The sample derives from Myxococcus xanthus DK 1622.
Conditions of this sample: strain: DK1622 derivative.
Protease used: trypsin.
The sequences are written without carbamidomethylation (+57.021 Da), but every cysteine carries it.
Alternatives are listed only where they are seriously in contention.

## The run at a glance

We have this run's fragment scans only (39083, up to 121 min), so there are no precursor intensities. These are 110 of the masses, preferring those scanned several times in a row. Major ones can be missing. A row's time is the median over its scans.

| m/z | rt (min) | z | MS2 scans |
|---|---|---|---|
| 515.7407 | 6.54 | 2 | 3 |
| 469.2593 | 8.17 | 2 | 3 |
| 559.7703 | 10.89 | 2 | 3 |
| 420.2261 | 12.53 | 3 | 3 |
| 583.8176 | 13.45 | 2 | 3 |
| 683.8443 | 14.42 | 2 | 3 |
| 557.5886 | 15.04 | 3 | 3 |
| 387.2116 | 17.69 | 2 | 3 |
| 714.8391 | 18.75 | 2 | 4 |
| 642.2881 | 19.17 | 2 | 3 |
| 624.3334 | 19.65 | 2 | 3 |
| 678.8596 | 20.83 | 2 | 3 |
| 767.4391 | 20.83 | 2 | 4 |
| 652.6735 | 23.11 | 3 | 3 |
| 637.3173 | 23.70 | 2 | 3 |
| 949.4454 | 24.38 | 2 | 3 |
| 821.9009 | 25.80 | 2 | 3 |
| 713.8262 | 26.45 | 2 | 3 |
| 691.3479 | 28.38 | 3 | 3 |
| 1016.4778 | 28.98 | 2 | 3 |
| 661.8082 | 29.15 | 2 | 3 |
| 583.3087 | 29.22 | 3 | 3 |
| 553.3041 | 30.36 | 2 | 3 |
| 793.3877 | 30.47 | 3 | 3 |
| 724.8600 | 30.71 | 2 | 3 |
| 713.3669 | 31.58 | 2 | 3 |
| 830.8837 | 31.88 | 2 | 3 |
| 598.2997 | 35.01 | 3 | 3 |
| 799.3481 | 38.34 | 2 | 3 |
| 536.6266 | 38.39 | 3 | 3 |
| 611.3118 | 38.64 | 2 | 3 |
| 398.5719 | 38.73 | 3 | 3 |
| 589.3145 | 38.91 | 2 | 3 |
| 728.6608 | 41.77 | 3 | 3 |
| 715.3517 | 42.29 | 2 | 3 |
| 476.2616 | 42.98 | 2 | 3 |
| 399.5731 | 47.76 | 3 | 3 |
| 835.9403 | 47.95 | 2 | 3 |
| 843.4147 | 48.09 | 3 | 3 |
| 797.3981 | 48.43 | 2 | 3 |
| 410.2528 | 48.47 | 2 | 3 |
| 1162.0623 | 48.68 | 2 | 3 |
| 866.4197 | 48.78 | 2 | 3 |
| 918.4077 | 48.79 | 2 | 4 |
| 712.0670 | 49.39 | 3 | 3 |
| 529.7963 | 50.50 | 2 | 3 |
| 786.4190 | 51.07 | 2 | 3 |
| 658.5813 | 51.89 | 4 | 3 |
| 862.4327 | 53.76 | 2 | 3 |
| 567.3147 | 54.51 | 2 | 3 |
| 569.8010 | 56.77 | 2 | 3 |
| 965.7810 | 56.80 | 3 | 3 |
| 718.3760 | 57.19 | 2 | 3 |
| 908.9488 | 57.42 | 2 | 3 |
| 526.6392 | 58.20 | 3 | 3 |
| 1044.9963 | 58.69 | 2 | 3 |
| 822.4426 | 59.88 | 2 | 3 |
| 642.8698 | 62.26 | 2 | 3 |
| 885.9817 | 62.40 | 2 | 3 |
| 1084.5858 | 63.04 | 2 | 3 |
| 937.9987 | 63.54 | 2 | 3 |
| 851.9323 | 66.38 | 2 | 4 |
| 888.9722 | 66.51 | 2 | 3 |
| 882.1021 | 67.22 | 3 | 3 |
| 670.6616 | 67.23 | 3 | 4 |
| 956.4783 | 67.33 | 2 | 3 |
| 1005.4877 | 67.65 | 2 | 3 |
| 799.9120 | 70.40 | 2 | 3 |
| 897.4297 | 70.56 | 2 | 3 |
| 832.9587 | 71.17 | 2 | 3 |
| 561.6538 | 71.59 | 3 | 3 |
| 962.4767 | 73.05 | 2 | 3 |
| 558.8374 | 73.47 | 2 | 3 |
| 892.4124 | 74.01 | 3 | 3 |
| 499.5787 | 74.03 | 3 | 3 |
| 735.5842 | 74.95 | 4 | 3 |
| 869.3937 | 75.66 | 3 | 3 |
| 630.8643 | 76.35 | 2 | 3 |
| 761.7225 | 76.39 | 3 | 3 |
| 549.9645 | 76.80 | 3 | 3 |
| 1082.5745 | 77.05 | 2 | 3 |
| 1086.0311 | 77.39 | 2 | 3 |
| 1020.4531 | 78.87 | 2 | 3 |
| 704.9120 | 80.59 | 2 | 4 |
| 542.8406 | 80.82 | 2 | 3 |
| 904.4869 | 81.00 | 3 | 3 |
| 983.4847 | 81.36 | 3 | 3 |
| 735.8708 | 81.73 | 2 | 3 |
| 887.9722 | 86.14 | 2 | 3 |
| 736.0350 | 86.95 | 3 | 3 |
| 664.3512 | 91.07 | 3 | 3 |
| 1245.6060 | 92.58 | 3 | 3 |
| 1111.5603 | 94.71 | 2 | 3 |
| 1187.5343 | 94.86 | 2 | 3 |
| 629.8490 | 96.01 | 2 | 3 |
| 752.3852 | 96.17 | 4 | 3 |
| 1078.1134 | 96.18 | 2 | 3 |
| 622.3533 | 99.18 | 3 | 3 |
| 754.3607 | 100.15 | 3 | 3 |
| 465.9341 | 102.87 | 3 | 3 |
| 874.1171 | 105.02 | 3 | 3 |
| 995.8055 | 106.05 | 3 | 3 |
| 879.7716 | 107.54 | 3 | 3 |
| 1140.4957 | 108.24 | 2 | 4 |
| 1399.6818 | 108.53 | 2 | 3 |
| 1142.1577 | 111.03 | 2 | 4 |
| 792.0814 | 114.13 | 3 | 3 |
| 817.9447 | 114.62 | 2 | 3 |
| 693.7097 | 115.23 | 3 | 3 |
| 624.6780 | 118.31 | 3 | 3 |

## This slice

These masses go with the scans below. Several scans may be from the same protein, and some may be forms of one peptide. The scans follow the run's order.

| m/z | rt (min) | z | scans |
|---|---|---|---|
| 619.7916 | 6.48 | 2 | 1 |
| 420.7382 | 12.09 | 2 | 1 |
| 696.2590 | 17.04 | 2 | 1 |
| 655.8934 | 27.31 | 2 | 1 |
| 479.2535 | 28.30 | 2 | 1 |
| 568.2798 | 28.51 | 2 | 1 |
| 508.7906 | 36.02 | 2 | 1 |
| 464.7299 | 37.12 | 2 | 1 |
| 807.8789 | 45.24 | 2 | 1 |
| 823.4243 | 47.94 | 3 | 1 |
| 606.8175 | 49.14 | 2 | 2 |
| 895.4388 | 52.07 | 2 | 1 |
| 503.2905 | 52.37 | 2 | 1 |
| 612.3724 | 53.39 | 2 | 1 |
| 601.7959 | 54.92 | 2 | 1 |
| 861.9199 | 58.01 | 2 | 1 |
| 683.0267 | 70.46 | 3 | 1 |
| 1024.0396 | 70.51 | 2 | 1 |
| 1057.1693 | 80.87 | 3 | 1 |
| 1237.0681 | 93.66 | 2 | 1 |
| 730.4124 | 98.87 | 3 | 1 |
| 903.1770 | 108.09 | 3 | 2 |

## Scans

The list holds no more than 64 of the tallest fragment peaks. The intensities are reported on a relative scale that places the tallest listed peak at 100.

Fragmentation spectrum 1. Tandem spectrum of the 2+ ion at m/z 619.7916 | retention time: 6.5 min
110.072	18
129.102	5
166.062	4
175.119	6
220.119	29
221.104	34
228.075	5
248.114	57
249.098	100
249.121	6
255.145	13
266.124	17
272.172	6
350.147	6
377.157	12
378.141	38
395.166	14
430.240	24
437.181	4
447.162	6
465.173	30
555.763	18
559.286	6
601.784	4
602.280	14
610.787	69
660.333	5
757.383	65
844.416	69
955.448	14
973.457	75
Interpreted peaks: y1 +R = 175.119 | y2 +P = 272.172 | y4 +SA = 430.240 | y5 +E = 559.286 | y6 +T = 660.333 | y7 +P = 757.383 | y8 +S = 844.416 | y9 +E = 973.457 | y10++ +H = 555.763 | b2 +QH = 266.124 | b3 +E = 395.166 | y2-NH3 = 255.145 | y9-H2O = 955.448 | b2-H2O = 248.114 | b2-NH3 = 249.098 | b3-H2O = 377.157 | b3-NH3 = 378.141 | b4-NH3 = 465.173 | prec-H2O++ = 610.787 | Imm-H = 110.072
Top candidate: QHESPTESAPR
P(correct): 0.99
Source protein: Farnesoic acid O-methyl transferase domain-containing protein (MXAN_5867, Q1D019)

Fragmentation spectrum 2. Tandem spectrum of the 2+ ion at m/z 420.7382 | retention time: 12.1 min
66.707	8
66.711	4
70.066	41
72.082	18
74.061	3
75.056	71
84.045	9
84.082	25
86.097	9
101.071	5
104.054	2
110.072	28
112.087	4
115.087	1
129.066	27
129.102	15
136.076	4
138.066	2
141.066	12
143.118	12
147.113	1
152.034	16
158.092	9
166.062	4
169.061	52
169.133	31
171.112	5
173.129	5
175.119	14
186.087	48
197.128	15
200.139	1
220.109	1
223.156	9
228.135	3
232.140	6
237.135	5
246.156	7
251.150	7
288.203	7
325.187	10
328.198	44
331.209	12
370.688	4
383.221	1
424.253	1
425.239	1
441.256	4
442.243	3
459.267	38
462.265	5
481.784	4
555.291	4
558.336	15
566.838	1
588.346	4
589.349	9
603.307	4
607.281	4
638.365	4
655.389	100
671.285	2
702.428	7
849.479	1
Interpreted peaks: y1 +R = 175.119 | y2 +G = 232.140 | y3 +V = 331.209 | y4 +Q = 459.267 | y5 +V = 558.336 | y6 +P = 655.389 | y6++ = 328.198 | b2 +GQ = 186.087 | y4-H2O = 441.256 | y4-NH3 = 442.243 | y6-NH3 = 638.365 | b2-NH3 = 169.061 | a2 = 158.092 | int. PV-CO = 169.133 | int. PV = 197.128 | int. VQ-CO = 200.139 | int. VQ = 228.135 | int. QPV = 325.187 | int. PVQV = 424.253 | Imm-P = 70.066 | Imm-V = 72.082 | Imm-Q-NH3 = 84.045 | Imm-Q = 101.071 | Imm-R-NH3 = 112.087
Top candidate: GQPVQVGR
P(correct): 0.99
Source protein: Farnesoic acid O-methyl transferase domain-containing protein (MXAN_5867, Q1D019)

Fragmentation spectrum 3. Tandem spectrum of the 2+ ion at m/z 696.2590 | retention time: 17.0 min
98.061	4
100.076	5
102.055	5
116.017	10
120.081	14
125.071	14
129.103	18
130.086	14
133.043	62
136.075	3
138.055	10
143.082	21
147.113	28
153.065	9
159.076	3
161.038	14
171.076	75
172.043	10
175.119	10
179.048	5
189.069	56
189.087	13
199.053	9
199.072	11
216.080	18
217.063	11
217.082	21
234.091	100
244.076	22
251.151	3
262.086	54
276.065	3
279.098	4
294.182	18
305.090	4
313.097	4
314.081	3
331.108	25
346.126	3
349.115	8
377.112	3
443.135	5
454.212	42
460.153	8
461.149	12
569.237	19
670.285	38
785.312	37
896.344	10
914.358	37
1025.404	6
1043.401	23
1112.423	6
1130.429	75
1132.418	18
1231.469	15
Interpreted peaks: y1 +K = 147.113 | y2 +F = 294.182 | y3 +C = 454.212 | y4 +D = 569.237 | y5 +T = 670.285 | y6 +D = 785.312 | y7 +E = 914.358 | y8 +E = 1043.401 | y9 +S = 1130.429 | y10 +T = 1231.469 | b2 +CT = 262.086 | b3 +S = 349.115 | y1-H2O = 129.103 | y1-NH3 = 130.086 | y7-H2O = 896.344 | y9-H2O = 1112.423 | b2-H2O = 244.076 | b3-H2O = 331.108 | b4-H2O = 460.153 | a1 = 133.043 | a2 = 234.091 | int. TS-H2O = 171.076 | int. TS = 189.087 | int. SE-H2O = 199.072 | int. SE = 217.082 | int. DC = 276.065 | int. SEE = 346.126 | int. TDC = 377.112 | int. SEED = 461.149 | Imm-E = 102.055 | Imm-F = 120.081
Top candidate: CTSEEDTDCFK
P(correct): 0.99
Source protein: Lipoprotein (MXAN_7089, Q1CWM1)

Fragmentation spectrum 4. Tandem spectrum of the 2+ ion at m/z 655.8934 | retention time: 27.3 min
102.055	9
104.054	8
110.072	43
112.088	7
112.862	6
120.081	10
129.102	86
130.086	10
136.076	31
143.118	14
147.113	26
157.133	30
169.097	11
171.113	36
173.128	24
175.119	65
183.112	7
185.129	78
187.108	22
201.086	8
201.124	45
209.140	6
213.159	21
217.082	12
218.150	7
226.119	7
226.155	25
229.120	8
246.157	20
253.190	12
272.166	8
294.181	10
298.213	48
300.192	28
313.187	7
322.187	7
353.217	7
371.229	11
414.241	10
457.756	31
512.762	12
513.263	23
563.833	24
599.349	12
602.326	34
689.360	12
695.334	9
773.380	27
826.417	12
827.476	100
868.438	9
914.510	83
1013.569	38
Interpreted peaks: y1 +R = 175.119 | y5 = 602.326 | y7 +PK = 827.476 | y7++ = 414.241 | y8 +S = 914.510 | y8++ = 457.756 | y9 +V = 1013.569 | y10++ +I = 563.833 | y11++ +A = 599.349 | b2 +IA = 185.129 | b3 +I = 298.213 | a2 = 157.133 | int. VS-H2O = 169.097 | int. VS = 187.108 | int. IV = 213.159 | int. PQ = 226.119 | int. PK = 226.155 | int. IVS = 300.192 | int. SPK = 313.187 | int. AIVS = 371.229 | Imm-R-NH3 = 112.088
Top candidate: IAIVSPKPQTTR
P(correct): 0.99
Source protein: GTPase Era (era, Q1D5X6)

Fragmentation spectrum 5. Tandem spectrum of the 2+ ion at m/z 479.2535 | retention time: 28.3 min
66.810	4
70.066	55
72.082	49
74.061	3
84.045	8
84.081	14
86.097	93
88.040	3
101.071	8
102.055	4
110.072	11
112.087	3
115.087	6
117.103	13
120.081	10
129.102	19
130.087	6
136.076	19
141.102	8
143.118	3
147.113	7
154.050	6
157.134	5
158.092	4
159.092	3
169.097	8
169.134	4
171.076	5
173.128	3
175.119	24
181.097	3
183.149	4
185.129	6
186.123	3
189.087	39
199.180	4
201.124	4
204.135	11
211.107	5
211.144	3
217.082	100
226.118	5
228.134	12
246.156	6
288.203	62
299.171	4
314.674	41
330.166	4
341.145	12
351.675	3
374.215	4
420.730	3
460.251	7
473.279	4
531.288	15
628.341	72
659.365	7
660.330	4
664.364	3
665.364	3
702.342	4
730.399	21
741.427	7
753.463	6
Interpreted peaks: y1 +R = 175.119 | y2 +I = 288.203 | y4 +GD = 460.251 | y5 +A = 531.288 | y6 +P = 628.341 | y6++ = 314.674 | y7 +L = 741.427 | b2 +SE = 217.082 | b3 +L = 330.166 | y1-NH3 = 158.092 | a2 = 189.087 | int. PA-CO = 141.102 | int. PA = 169.097 | int. LP-CO = 183.149 | int. LP = 211.144 | int. PAG = 226.118 | int. PAGD = 341.145 | Imm-P = 70.066 | Imm-E-H2O = 84.045 | Imm-L/I = 86.097 | Imm-D = 88.040 | Imm-E = 102.055 | Imm-R-NH3 = 112.087
Top candidate: SELPAGDIR
P(correct): 0.99
Source protein: Farnesoic acid O-methyl transferase domain-containing protein (MXAN_5867, Q1D019)

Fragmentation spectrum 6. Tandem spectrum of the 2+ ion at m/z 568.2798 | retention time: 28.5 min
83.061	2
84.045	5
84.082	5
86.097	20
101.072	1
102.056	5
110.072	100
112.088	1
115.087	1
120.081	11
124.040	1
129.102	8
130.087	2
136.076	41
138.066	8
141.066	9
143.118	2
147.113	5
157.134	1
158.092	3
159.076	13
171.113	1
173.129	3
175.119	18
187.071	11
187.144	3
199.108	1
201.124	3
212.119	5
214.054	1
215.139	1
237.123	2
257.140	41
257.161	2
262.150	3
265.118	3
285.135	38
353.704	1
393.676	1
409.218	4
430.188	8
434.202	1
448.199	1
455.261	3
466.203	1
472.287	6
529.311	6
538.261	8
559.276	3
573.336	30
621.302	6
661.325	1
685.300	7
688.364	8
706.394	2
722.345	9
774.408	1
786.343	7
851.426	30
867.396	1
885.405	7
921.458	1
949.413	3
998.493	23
Interpreted peaks: y1 +R = 175.119 | y4 +PTV = 472.287 | y5 +T = 573.336 | y6 +D = 688.364 | y7 +Y = 851.426 | y8 +F = 998.493 | b2 +HF = 285.135 | b3 +Y = 448.199 | y1-NH3 = 158.092 | y2-NH3 = 257.161 | y4-NH3 = 455.261 | b3-H2O = 430.188 | a2 = 257.140 | prec-H2O++ = 559.276 | int. TP-CO = 171.113 | int. TV-CO = 173.129 | int. TP = 199.108 | int. TV = 201.124 | Imm-H = 110.072 | Imm-R-NH3 = 112.088 | Imm-F = 120.081 | Imm-Y = 136.076
Top candidate: HFYDTPTVR
P(correct): 0.99
Source protein: Hydrolase, alpha/beta fold family (MXAN_5745, Q1D0E1)

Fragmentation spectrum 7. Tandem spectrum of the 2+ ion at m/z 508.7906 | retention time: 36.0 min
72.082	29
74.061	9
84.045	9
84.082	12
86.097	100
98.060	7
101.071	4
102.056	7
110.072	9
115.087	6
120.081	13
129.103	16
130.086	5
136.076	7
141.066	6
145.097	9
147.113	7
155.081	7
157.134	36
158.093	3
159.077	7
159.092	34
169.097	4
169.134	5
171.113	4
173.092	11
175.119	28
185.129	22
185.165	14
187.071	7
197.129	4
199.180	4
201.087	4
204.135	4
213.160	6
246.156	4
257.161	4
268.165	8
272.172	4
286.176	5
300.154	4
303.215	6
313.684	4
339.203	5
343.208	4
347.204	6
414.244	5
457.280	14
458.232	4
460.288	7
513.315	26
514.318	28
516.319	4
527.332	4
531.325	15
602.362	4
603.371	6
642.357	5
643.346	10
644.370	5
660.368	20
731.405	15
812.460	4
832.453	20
Interpreted peaks: y1 +R = 175.119 | y3 +AT = 347.204 | y4 +L = 460.288 | y5 +A = 531.325 | y6 +E = 660.368 | y7 +A = 731.405 | y8 +T = 832.453 | b2 +AL = 185.129 | b3 +T = 286.176 | y1-NH3 = 158.093 | y5-H2O = 513.315 | y5-H2O++ = 257.161 | y6-H2O = 642.357 | y6-NH3 = 643.346 | b3-H2O = 268.165 | b4-H2O = 339.203 | a2 = 157.134 | int. TA-CO = 145.097 | int. TA-H2O = 155.081 | int. TA = 173.092 | int. AE = 201.087 | Imm-T = 74.061 | Imm-E-H2O = 84.045 | Imm-L/I = 86.097 | Imm-E = 102.056
Top candidate: ALTAEALATR
P(correct): 0.99
Source protein: Hydrolase, alpha/beta fold family (MXAN_5745, Q1D0E1)

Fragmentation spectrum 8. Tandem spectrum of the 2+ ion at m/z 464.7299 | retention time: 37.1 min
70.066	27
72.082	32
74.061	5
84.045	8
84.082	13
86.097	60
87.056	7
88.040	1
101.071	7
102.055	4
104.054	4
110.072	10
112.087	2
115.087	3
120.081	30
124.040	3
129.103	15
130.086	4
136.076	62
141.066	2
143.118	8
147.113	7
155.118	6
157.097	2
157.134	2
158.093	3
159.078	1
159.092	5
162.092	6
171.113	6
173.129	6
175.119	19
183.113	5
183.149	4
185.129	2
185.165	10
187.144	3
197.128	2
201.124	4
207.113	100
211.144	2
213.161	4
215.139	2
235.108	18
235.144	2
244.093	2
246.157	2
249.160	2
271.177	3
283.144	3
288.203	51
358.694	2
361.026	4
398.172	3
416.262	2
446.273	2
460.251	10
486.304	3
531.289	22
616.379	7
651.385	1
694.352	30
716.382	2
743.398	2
Interpreted peaks: y1 +R = 175.119 | y2 +L = 288.203 | y4 +GD = 460.251 | y5 +A = 531.289 | y6 +Y = 694.352 | b2 +SF = 235.108 | b3 +Y = 398.172 | y1-NH3 = 158.093 | y2-NH3 = 271.177 | a2 = 207.113 | int. AGD = 244.093 | Imm-L/I = 86.097 | Imm-D = 88.040 | Imm-R-NH3 = 112.087 | Imm-F = 120.081 | Imm-Y = 136.076
Top candidate: SFYAGDLR
P(correct): 0.99
Source protein: Farnesoic acid O-methyl transferase domain-containing protein (MXAN_5867, Q1D019)

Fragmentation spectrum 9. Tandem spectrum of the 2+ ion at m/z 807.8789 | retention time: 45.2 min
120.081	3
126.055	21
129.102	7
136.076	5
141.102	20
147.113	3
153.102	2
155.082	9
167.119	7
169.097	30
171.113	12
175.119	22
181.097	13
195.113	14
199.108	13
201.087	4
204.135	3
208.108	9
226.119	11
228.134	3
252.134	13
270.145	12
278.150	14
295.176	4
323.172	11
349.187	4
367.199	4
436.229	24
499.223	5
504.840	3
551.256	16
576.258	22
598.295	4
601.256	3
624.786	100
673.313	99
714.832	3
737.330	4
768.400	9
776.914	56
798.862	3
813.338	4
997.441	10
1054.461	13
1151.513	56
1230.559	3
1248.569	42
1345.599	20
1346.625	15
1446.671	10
Interpreted peaks: y1 +R = 175.119 | y3 +FN = 436.229 | y4 +D = 551.256 | y6 +AD = 737.330 | y8 +PY = 997.441 | y8++ = 499.223 | y9 +G = 1054.461 | y10 +P = 1151.513 | y10++ = 576.258 | y11 +P = 1248.569 | y11++ = 624.786 | y12 +P = 1345.599 | y12++ = 673.313 | y13 +T = 1446.671 | b2 +AP = 169.097 | b3 +T = 270.145 | b4 +P = 367.199 | y11-H2O = 1230.559 | y13-H2O++ = 714.832 | b3-H2O = 252.134 | b4-H2O = 349.187 | a2 = 141.102 | int. PG = 155.082 | int. PP-CO = 167.119 | int. PT-CO = 171.113 | int. PT-H2O = 181.097 | int. PP = 195.113 | int. PT = 199.108 | Imm-F = 120.081 | Imm-Y = 136.076
Top candidate: APTPPPGPYADDFNR
P(correct): 0.99
Source protein: Farnesoic acid O-methyl transferase domain-containing protein (MXAN_5867, Q1D019)

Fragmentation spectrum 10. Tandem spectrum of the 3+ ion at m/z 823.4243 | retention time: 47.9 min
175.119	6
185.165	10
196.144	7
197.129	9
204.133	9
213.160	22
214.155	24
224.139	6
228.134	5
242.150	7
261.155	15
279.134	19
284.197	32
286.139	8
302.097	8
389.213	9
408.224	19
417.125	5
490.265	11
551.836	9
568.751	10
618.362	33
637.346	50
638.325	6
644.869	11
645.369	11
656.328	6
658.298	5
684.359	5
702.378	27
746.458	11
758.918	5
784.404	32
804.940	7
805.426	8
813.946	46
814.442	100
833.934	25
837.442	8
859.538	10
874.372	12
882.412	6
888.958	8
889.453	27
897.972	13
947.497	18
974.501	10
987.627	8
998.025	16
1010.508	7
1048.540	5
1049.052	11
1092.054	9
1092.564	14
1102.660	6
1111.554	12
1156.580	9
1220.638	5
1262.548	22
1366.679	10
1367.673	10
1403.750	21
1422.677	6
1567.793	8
Interpreted peaks: y2 +GK = 204.133 | y4 +GQ = 389.213 | y5 +T = 490.265 | y8 +YAL = 837.442 | y9 +H = 974.501 | y10 +H = 1111.554 | y15 = 1567.793 | y15++ = 784.404 | y16++ +V = 833.934 | y18++ +VQ = 947.497 | y19++ +T = 998.025 | y20++ +T = 1048.540 | y21++ +S = 1092.054 | y22++ +E = 1156.580 | b3 +GVE = 286.139 | y17-H2O++ = 888.958 | y17-NH3++ = 889.453 | b7-H2O = 656.328 | int. VGA = 228.134 | y21++ isotope = 1092.564
Top candidate: GVESTTVQVGAQTVHHYALTGQGK
P(correct): 0.99
Source protein: Hydrolase, alpha/beta fold family (MXAN_5745, Q1D0E1)

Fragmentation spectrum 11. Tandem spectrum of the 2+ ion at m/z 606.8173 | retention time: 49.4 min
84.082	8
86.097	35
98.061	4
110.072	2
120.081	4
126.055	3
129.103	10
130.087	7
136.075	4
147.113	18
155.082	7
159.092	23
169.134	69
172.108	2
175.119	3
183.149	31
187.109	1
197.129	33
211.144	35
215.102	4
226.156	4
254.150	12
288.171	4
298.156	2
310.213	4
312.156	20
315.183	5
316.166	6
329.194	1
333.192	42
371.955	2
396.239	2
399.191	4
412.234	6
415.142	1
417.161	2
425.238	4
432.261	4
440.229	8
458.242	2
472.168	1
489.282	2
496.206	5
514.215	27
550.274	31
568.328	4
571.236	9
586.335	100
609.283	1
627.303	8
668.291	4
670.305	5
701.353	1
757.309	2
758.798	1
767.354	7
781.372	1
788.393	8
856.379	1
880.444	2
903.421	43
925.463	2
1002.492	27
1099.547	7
Interpreted peaks: y1 +K = 147.113 | y2 +W = 333.192 | y3 +V = 432.261 | y4 +G = 489.282 | y5 +P = 586.335 | y7 +SD = 788.393 | y8 +D = 903.421 | y9 +V = 1002.492 | y10 +P = 1099.547 | y10++ = 550.274 | b2 +LP = 211.144 | b3 +V = 310.213 | b4 +D = 425.238 | b6 +SD = 627.303 | b8 +PG = 781.372 | b9 +V = 880.444 | y1-H2O = 129.103 | y1-NH3 = 130.087 | y2-H2O = 315.183 | y2-NH3 = 316.166 | b6-H2O = 609.283 | a2 = 183.149 | int. PG = 155.082 | int. PV-CO = 169.134 | int. VD-CO = 187.109 | int. PV = 197.129 | int. VD = 215.102 | int. PGV = 254.150 | int. PVD = 312.156 | int. PVDS = 399.191 | int. VDSD = 417.161 | int. PGVW = 440.229 | int. PVDSD = 514.215 | Imm-K-NH3 = 84.082 | Imm-L/I = 86.097 | Imm-W = 159.092
Top candidate: LPVDSDPGVWK
P(correct): 0.99
Source protein: Lipoprotein (MXAN_7089, Q1CWM1)

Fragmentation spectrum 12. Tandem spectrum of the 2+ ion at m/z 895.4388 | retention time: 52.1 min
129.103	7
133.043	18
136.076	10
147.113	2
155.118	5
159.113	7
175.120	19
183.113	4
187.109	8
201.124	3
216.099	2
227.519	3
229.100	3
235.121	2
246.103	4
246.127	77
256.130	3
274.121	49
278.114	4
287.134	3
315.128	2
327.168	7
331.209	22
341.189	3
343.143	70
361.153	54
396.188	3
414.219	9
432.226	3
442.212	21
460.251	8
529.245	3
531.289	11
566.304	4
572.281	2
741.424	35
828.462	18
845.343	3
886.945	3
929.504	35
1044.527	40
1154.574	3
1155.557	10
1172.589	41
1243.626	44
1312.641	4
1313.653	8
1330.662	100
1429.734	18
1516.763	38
Interpreted peaks: y1 +R = 175.120 | y3 +GV = 331.209 | y4 +E = 460.251 | y5 +A = 531.289 | y7 +PL = 741.424 | y8 +S = 828.462 | y9 +T = 929.504 | y10 +D = 1044.527 | y11 +Q = 1172.589 | y12 +A = 1243.626 | y13 +S = 1330.662 | y14 +V = 1429.734 | y15 +S = 1516.763 | b2 +CL = 274.121 | b3 +S = 361.153 | y11-H2O = 1154.574 | y11-NH3 = 1155.557 | b3-H2O = 343.143 | b4-H2O = 442.212 | b5-H2O = 529.245 | a1 = 133.043 | a2 = 246.127 | int. SV-CO = 159.113 | int. LS-H2O = 183.113 | int. SV = 187.109 | int. LS = 201.124 | int. SAQ = 287.134 | int. AQD = 315.128
Top candidate: CLSVSAQDTSPLAEGVR
P(correct): 0.99
Source protein: Protein GrpE (grpE, Q1D4B8)

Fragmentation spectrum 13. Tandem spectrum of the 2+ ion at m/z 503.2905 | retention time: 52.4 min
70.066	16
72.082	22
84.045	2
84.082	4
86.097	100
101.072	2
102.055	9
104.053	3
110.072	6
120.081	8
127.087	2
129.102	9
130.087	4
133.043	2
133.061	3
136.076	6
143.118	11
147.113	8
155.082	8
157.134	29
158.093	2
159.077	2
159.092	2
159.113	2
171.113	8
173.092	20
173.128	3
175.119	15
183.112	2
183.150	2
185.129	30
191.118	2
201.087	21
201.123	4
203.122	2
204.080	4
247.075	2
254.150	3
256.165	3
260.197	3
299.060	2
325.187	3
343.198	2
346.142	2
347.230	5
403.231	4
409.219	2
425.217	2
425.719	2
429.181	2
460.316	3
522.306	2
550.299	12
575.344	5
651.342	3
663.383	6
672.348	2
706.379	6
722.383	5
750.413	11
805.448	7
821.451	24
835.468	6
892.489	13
Interpreted peaks: y1 +R = 175.119 | y3 +VE = 403.231 | y4 +F = 550.299 | y5 +I = 663.383 | y6 +S = 750.413 | y7 +A = 821.451 | y8 +A = 892.489 | b2 +IA = 185.129 | b3 +A = 256.165 | b4 +S = 343.198 | y1-NH3 = 158.093 | b4-H2O = 325.187 | a2 = 157.134 | int. AS = 159.077 | int. SI-CO = 173.128 | int. SI-H2O = 183.112 | int. SI = 201.123 | Imm-V = 72.082 | Imm-E-H2O = 84.045 | Imm-L/I = 86.097 | Imm-E = 102.055 | Imm-F = 120.081
Top candidate: IAASIFVER
P(correct): 0.99
Source protein: GTPase Era (era, Q1D5X6)
Probably co-isolated: AEVMDISLK, 2+, precursor 503.27. Ions: y1 = 147.113 | b2 = 201.087 | y2 = 260.197 | y3 = 347.230 | y4 = 460.316 | y5 = 575.344 | y6 = 706.379 | y7 = 805.448

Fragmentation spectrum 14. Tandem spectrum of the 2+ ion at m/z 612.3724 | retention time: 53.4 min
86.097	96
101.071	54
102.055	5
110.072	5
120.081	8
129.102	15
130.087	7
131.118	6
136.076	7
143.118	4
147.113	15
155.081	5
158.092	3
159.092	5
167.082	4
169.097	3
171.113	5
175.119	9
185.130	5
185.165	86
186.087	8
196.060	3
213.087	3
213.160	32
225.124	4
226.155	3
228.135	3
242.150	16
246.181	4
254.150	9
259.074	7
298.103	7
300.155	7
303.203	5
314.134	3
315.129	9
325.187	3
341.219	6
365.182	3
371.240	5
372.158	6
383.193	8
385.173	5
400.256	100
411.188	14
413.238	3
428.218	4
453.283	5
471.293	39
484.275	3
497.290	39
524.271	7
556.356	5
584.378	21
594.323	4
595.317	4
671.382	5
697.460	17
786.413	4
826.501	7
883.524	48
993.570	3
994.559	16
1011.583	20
Interpreted peaks: y1 +K = 147.113 | y2 +V = 246.181 | y3 +G = 303.203 | y4 +P = 400.256 | y5 +A = 471.293 | y6 +L = 584.378 | y7 +L = 697.460 | y8 +E = 826.501 | y9 +G = 883.524 | y10 +Q = 1011.583 | b2 +VL = 213.160 | b3 +Q = 341.219 | y1-H2O = 129.102 | y1-NH3 = 130.087 | y10-H2O = 993.570 | y10-NH3 = 994.559 | y10-H2O++ = 497.290 | a2 = 185.165 | int. PG = 155.081 | int. QG-CO = 158.092 | int. AP = 169.097 | int. LA = 185.130 | int. QG = 186.087 | int. LQ = 242.150 | int. PGV = 254.150 | int. GEL = 300.155 | int. QGE = 315.129 | int. APGV = 325.187 | int. GELL = 413.238 | Imm-L/I = 86.097 | Imm-Q = 101.071 | Imm-E = 102.055
Top candidate: VLQGELLAPGVK
P(correct): 0.99
Source protein: Farnesoic acid O-methyl transferase domain-containing protein (MXAN_5867, Q1D019)

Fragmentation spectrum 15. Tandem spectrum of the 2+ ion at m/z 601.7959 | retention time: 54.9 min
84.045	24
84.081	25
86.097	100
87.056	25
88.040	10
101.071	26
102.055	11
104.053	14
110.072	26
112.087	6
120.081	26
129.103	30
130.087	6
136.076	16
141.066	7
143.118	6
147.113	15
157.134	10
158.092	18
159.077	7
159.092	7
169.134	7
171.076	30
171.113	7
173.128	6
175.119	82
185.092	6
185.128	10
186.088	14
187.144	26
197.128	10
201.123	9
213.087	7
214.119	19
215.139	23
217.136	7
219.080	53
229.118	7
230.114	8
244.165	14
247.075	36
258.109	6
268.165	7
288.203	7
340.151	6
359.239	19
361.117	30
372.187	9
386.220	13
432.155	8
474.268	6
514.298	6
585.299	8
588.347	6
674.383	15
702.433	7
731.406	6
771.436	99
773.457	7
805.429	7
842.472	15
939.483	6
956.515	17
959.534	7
Interpreted peaks: y1 +R = 175.119 | y2 +L = 288.203 | y3 +A = 359.239 | y4 +D = 474.268 | y6 +SL = 674.383 | y7 +P = 771.436 | y7++ = 386.220 | y8 +A = 842.472 | y9 +N = 956.515 | b2 +DM = 247.075 | b3 +N = 361.117 | b4 +A = 432.155 | y1-NH3 = 158.092 | y9-NH3 = 939.483 | a1 = 88.040 | a2 = 219.080 | int. AL-CO = 157.134 | int. SL-CO = 173.128 | int. PS = 185.092 | int. AL = 185.128 | int. NA = 186.088 | int. SL = 201.123 | int. LD = 229.118 | Imm-L/I = 86.097 | Imm-N = 87.056 | Imm-M = 104.053 | Imm-R-NH3 = 112.087
Top candidate: DMNAPSLDALR
P(correct): 0.99
Source protein: Farnesoic acid O-methyl transferase domain-containing protein (MXAN_5867, Q1D019)

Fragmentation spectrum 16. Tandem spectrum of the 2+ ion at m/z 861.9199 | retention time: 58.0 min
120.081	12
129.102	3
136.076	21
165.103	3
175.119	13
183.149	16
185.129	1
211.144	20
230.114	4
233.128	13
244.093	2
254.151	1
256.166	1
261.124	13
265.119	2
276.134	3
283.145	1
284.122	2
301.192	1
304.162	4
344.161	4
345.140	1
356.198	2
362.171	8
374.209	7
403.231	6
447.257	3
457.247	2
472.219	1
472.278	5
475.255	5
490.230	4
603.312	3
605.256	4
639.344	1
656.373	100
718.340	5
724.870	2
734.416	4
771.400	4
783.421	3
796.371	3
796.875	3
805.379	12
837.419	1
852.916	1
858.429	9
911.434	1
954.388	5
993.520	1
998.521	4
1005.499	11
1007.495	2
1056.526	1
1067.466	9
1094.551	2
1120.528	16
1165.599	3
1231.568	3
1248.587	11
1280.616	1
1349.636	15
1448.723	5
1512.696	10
Interpreted peaks: y1 +R = 175.119 | y2 +E = 304.162 | y3 +V = 403.231 | y6 +PGV = 656.373 | y7 +D = 771.400 | y8 +S = 858.429 | y9 +F = 1005.499 | y10 +D = 1120.528 | y11 +Q = 1248.587 | y12 +T = 1349.636 | y13 +Y = 1512.696 | y14++ +P = 805.379 | b2 +LP = 211.144 | b3 +Y = 374.209 | b4 +T = 475.255 | b5 +Q = 603.312 | b6 +D = 718.340 | b9 +FSD = 1067.466 | y6-NH3 = 639.344 | y11-NH3 = 1231.568 | y14-H2O++ = 796.371 | b3-H2O = 356.198 | b4-H2O = 457.247 | a2 = 183.149 | a4 = 447.257 | prec-H2O++ = 852.916 | int. TQ = 230.114 | int. PY-CO = 233.128 | int. QD = 244.093 | int. PGV = 254.151 | int. GVV = 256.166 | int. PY = 261.124 | int. YT = 265.119 | int. PYT-H2O = 344.161 | int. TQD = 345.140 | int. PYT = 362.171 | int. PYTQ = 490.230 | int. PYTQD = 605.256 | Imm-F = 120.081 | Imm-Y = 136.076 | y14-H2O++ isotope = 796.875
Top candidate: LPYTQDFSDPGVVER
P(correct): 0.99
Source protein: Farnesoic acid O-methyl transferase domain-containing protein (MXAN_5867, Q1D019)

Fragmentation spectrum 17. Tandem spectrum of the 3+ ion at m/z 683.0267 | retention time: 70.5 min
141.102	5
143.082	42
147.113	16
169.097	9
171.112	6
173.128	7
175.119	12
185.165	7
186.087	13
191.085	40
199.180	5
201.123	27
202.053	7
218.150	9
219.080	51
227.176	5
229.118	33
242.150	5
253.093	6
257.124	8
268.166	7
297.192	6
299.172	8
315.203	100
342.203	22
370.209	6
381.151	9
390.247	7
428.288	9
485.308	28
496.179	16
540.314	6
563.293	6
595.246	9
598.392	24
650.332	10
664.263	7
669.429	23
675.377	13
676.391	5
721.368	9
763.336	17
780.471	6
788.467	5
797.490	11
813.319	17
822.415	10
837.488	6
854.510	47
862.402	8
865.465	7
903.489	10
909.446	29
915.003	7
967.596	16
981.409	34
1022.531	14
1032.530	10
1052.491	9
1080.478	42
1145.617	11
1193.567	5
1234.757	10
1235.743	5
Interpreted peaks: y1 +K = 147.113 | y2 +A = 218.150 | y3 +P = 315.203 | y4 +L = 428.288 | y5 +G = 485.308 | y6 +L = 598.392 | y7 +A = 669.429 | y8 +Q = 797.490 | y9 +G = 854.510 | y10 +I = 967.596 | y13 +PAV = 1234.757 | y18++ = 865.465 | y19++ +V = 915.003 | b2 +SM = 219.080 | b8 = 813.319 | b10 +PA = 981.409 | b11 +V = 1080.478 | b12 +I = 1193.567 | y2-NH3 = 201.123 | y3-H2O = 297.192 | y9-NH3 = 837.488 | a2 = 191.085 | int. PA-CO = 141.102 | int. PA = 169.097 | int. AV = 171.112 | int. GQ = 186.087 | int. ALG = 242.150 | int. HD = 253.093 | int. GQA = 257.124 | int. PAV = 268.166 | int. IGQ = 299.172 | int. IGQA = 370.209 | int. DGAH = 381.151
Top candidate: SMVDGAHDPAVIGQALGLPAK
P(correct): 0.99
Source protein: Lipoprotein (MXAN_7089, Q1CWM1) (or a close relative)

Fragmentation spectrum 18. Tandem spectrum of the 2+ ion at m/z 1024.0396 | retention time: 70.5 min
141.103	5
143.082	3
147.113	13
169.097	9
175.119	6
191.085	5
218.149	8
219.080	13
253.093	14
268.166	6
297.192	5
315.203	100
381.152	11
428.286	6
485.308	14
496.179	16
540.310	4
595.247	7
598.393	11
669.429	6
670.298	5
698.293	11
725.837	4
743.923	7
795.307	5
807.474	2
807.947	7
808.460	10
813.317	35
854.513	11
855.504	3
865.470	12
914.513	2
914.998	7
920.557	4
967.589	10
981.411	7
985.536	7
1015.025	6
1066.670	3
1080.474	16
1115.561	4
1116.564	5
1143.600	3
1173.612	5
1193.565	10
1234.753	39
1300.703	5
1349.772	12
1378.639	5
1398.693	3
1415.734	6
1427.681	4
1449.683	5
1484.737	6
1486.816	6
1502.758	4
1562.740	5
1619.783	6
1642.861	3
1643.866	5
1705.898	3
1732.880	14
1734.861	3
The same neutral mass as scan 17, in a different charge state and at about the same time. The peaks in common include that scan's y5, y6, y7, y9, y10, y13, y18++ and y19++.
Interpreted peaks: y1 +K = 147.113 | y2 +A = 218.149 | y3 +P = 315.203 | y4 +L = 428.286 | y5 +G = 485.308 | y6 +L = 598.393 | y7 +A = 669.429 | y9 +GQ = 854.513 | y10 +I = 967.589 | y11 +V = 1066.670 | y13 +PA = 1234.753 | y14 +D = 1349.772 | y15 +H = 1486.816 | y15++ = 743.923 | y17++ +GA = 807.947 | y18++ +D = 865.470 | y19++ +V = 914.998 | b2 +SM = 219.080 | b7 = 698.293 | b8 +D = 813.317 | b10 +PA = 981.411 | b11 +V = 1080.474 | b12 +I = 1193.565 | b14 +GQ = 1378.639 | b15 +A = 1449.683 | b16 +L = 1562.740 | b17 +G = 1619.783 | b18 +L = 1732.880 | y3-H2O = 297.192 | b8-H2O = 795.307 | a2 = 191.085 | a7 = 670.298 | prec-H2O++ = 1015.025 | int. PA-CO = 141.103 | int. PA = 169.097 | int. HD = 253.093 | int. PAV = 268.166 | int. DGAH = 381.152
Top candidate: SMVDGAHDPAVIGQALGLPAK
P(correct): 0.99
Source protein: Lipoprotein (MXAN_7089, Q1CWM1) (or a close relative)

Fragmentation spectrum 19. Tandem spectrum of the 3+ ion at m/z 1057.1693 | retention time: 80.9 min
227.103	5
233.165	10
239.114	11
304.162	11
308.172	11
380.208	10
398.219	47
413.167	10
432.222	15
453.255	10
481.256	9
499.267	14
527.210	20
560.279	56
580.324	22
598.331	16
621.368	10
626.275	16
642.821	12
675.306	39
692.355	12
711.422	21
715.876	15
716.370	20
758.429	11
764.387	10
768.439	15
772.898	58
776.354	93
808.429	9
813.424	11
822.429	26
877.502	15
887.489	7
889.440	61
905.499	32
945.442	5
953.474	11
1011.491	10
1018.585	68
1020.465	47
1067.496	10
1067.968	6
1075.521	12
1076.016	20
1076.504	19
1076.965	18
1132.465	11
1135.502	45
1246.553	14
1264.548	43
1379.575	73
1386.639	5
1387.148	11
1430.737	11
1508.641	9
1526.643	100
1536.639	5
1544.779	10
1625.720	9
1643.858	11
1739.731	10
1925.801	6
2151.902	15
Interpreted peaks: y2 +ER = 304.162 | y3 +Q = 432.222 | y4 +Q = 560.279 | y5 +D = 675.306 | y6 +T = 776.354 | y7 +L = 889.440 | y8 +M = 1020.465 | y9 +D = 1135.502 | y10 +E = 1264.548 | y11 +D = 1379.575 | y12 +F = 1526.643 | y13 +V = 1625.720 | y14 +N = 1739.731 | y16 +GE = 1925.801 | y18 +PE = 2151.902 | y24++ = 1386.639 | b3 +LFH = 398.219 | b4 +T = 499.267 | b5 +V = 598.331 | b6 +L = 711.422 | b7 +G = 768.439 | b8 +H = 905.499 | b8++ = 453.255 | b9 +L = 1018.585 | b13 = 1430.737 | b13++ = 715.876 | b14 +N = 1544.779 | b14++ = 772.898 | b15 +V = 1643.858 | b15++ = 822.429 | b17++ +FD = 953.474 | b19++ +ED = 1075.521 | y10-H2O = 1246.553 | y12-H2O = 1508.641 | b3-H2O = 380.208 | b4-H2O = 481.256 | b5-H2O = 580.324 | b8-H2O = 887.489 | b14-NH3++ = 764.387 | b15-H2O++ = 813.424 | a2 = 233.165 | a8 = 877.502 | int. PE = 227.103 | int. HT = 239.114 | int. LGH = 308.172 | int. PEGE = 413.167 | int. PEGEN = 527.210 | int. PEGENV = 626.275 | b19++ isotope = 1076.016 | y24++ isotope = 1387.148
Top candidate: LFHTVLGHLPEGENVFDEDMLTDQQER
P(correct): 0.99
Source protein: GTPase Era (era, Q1D5X6)

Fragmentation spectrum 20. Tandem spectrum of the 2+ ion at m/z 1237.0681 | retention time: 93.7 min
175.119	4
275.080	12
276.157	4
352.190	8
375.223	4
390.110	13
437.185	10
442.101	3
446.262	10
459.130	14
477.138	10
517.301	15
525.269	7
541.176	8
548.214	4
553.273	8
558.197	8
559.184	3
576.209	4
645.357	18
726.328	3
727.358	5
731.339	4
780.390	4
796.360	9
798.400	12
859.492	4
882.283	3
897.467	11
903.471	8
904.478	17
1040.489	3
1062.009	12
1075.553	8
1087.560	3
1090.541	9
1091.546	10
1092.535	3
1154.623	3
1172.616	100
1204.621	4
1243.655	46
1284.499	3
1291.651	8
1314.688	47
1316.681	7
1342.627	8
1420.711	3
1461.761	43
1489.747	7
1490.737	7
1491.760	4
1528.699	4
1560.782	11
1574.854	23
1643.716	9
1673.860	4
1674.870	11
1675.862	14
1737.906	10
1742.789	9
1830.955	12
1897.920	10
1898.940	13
Interpreted peaks: y2 +EK = 276.157 | y3 +V = 375.223 | y4 +A = 446.262 | y5 +A = 517.301 | y6 +Q = 645.357 | y8 +TI = 859.492 | y10 +SE = 1075.553 | y11 +P = 1172.616 | y12 +A = 1243.655 | y13 +A = 1314.688 | y14 +F = 1461.761 | y15 +L = 1574.854 | y16 +Y = 1737.906 | y17 +C = 1897.920 | b2 +CN = 275.080 | b3 +D = 390.110 | b4 +S = 477.138 | b5 +V = 576.209 | y11-H2O = 1154.623 | b4-H2O = 459.130 | b5-H2O = 558.197 | b5-NH3 = 559.184 | b7-NH3 = 882.283 | b11-NH3 = 1284.499 | a5 = 548.214 | int. CYL = 437.185 | y17 isotope = 1898.940
Top candidate: CNDSVCYLFAAPSETIQAAVEK
P(correct): 0.99
Source protein: Lipoprotein (MXAN_7089, Q1CWM1)

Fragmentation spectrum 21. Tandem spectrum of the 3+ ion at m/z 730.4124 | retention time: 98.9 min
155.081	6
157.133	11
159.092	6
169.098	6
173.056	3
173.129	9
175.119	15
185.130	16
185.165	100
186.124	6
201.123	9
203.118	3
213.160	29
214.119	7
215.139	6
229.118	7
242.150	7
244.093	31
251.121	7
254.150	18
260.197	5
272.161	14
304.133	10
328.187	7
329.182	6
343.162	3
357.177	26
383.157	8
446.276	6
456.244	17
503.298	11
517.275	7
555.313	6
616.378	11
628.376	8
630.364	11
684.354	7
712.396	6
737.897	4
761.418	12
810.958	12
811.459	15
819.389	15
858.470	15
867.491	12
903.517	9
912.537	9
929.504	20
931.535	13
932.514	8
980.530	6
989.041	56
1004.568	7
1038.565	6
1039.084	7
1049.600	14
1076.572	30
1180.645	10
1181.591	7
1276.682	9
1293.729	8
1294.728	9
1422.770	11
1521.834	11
Interpreted peaks: y2 +LK = 260.197 | y3 +W = 446.276 | y7 = 912.537 | y8 +H = 1049.600 | y9 +M = 1180.645 | y10 +L = 1293.729 | y11 +E = 1422.770 | y12 +V = 1521.834 | y12++ = 761.418 | y13++ +V = 810.958 | y14++ +L = 867.491 | y16++ +GA = 931.535 | y17++ +D = 989.041 | y18++ +V = 1038.565 | b2 +LV = 213.160 | b3 +D = 328.187 | b5 +GA = 456.244 | y17-NH3++ = 980.530 | a2 = 185.165 | int. AL-CO = 157.133 | int. DG = 173.056 | int. AL = 185.130 | int. VE-CO = 201.123 | int. VE = 229.118 | int. GAL = 242.150 | int. DGA = 244.093 | int. VDGA = 343.162 | int. DGAL = 357.177 | Imm-W = 159.092 | y13++ isotope = 811.459 | y10 isotope = 1294.728
Top candidate: LVDGALVVELMHNRPVWLK
P(correct): 0.99
Source protein: Farnesoic acid O-methyl transferase domain-containing protein (MXAN_5867, Q1D019)

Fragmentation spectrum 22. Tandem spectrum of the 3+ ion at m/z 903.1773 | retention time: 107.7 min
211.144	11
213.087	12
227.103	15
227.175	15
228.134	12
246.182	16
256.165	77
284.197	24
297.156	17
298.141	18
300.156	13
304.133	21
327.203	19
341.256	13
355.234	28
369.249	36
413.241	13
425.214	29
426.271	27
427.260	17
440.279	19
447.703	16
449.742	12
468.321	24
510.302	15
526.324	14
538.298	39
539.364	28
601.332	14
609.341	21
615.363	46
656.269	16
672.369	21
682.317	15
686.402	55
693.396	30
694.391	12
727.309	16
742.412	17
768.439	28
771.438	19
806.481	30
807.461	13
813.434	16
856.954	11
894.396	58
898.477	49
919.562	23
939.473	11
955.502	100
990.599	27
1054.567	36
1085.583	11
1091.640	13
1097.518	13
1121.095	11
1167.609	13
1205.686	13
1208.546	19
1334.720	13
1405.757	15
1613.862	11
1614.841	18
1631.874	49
Interpreted peaks: y2 +VK = 246.182 | y6 = 693.396 | y7 +L = 806.481 | y8 +L = 919.562 | y9 +A = 990.599 | y10 +T = 1091.640 | y11 +N = 1205.686 | y12 +E = 1334.720 | y13 +A = 1405.757 | y15 +PE = 1631.874 | b3 +ALA = 256.165 | b4 +L = 369.249 | b5 +V = 468.321 | b6 +A = 539.364 | y13-H2O++ = 694.391 | y15-H2O = 1613.862 | y15-NH3 = 1614.841 | a4 = 341.256 | int. ALV = 284.197 | int. APAG = 297.156 | int. PEA = 298.141 | int. ALVA = 355.234 | int. PAGAQ = 425.214 | int. PAGAQL = 538.298
Top candidate: ALALVAPAGAQLPEAENTALLNSFVVK
P(correct): 0.99
Source protein: Hydrolase, alpha/beta fold family (MXAN_5745, Q1D0E1)
Probably co-isolated: ILEAVTDAPAEGWDALVGPDAPPFVR, 3+, precursor 902.80. Ions: b2 = 227.175 | b5 = 526.324 | y5 = 615.363 | y6 = 686.402 | b8 = 813.434 | y8 = 898.477 | y9 = 955.502 | y10 = 1054.567

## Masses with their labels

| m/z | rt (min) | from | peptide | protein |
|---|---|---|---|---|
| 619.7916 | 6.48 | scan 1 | QHESPTESAPR | Farnesoic acid O-methyl transferase domain-containing protein (Q1D019) |
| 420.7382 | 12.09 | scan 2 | GQPVQVGR | Farnesoic acid O-methyl transferase domain-containing protein (Q1D019) |
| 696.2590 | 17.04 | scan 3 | CTSEEDTDCFK | Lipoprotein (Q1CWM1) |
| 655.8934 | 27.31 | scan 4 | IAIVSPKPQTTR | era |
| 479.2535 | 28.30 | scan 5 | SELPAGDIR | Farnesoic acid O-methyl transferase domain-containing protein (Q1D019) |
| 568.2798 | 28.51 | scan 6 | HFYDTPTVR | Hydrolase, alpha/beta fold family (Q1D0E1) |
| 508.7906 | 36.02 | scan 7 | ALTAEALATR | Hydrolase, alpha/beta fold family (Q1D0E1) |
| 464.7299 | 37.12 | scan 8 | SFYAGDLR | Farnesoic acid O-methyl transferase domain-containing protein (Q1D019) |
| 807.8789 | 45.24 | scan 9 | APTPPPGPYADDFNR | Farnesoic acid O-methyl transferase domain-containing protein (Q1D019) |
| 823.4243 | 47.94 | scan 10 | GVESTTVQVGAQTVHHYALTGQGK | Hydrolase, alpha/beta fold family (Q1D0E1) |
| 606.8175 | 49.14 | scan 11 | LPVDSDPGVWK | Lipoprotein (Q1CWM1) |
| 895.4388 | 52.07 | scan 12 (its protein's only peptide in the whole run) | CLSVSAQDTSPLAEGVR | grpE (rests on one peptide) |
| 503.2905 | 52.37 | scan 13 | IAASIFVER | era |
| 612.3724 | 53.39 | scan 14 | VLQGELLAPGVK | Farnesoic acid O-methyl transferase domain-containing protein (Q1D019) |
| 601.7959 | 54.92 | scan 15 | DMNAPSLDALR | Farnesoic acid O-methyl transferase domain-containing protein (Q1D019) |
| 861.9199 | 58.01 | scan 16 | LPYTQDFSDPGVVER | Farnesoic acid O-methyl transferase domain-containing protein (Q1D019) |
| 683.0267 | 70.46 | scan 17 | SMVDGAHDPAVIGQALGLPAK | Lipoprotein (Q1CWM1) (or a close relative) |
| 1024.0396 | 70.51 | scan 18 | SMVDGAHDPAVIGQALGLPAK | Lipoprotein (Q1CWM1) (or a close relative) |
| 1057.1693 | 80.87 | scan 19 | LFHTVLGHLPEGENVFDEDMLTDQQER | era |
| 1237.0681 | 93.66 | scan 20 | CNDSVCYLFAAPSETIQAAVEK | Lipoprotein (Q1CWM1) |
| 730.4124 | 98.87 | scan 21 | LVDGALVVELMHNRPVWLK | Farnesoic acid O-methyl transferase domain-containing protein (Q1D019) |
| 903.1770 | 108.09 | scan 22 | ALALVAPAGAQLPEAENTALLNSFVVK | Hydrolase, alpha/beta fold family (Q1D0E1) |

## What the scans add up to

- Scans 1, 2, 5, 8, 9, 14, 15, 16 and 21: 9 peptides of Farnesoic acid O-methyl transferase domain-containing protein (MXAN_5867, Q1D019). These scans cover residues 11-21, 71-85, 96-107, 129-137, 169-179, 210-217, 286-300, 317-335 and 367-374 of its 478 residues.
- Scans 3, 11, 17, 18 and 20: 4 peptides of Lipoprotein (MXAN_7089, Q1CWM1). These scans cover residues 93-135 and 157-178 of its 206 residues. 1 of the peptides could also come from a close relative.
- Scans 4, 13 and 19: 3 peptides of GTPase Era (era, Q1D5X6). These scans cover residues 34-45, 169-195 and 247-255 of its 314 residues.
- Scans 6, 7, 10 and 22: 4 peptides of Hydrolase, alpha/beta fold family (MXAN_5745, Q1D0E1). These scans cover residues 19-42, 138-164 and 193-211 of its 286 residues.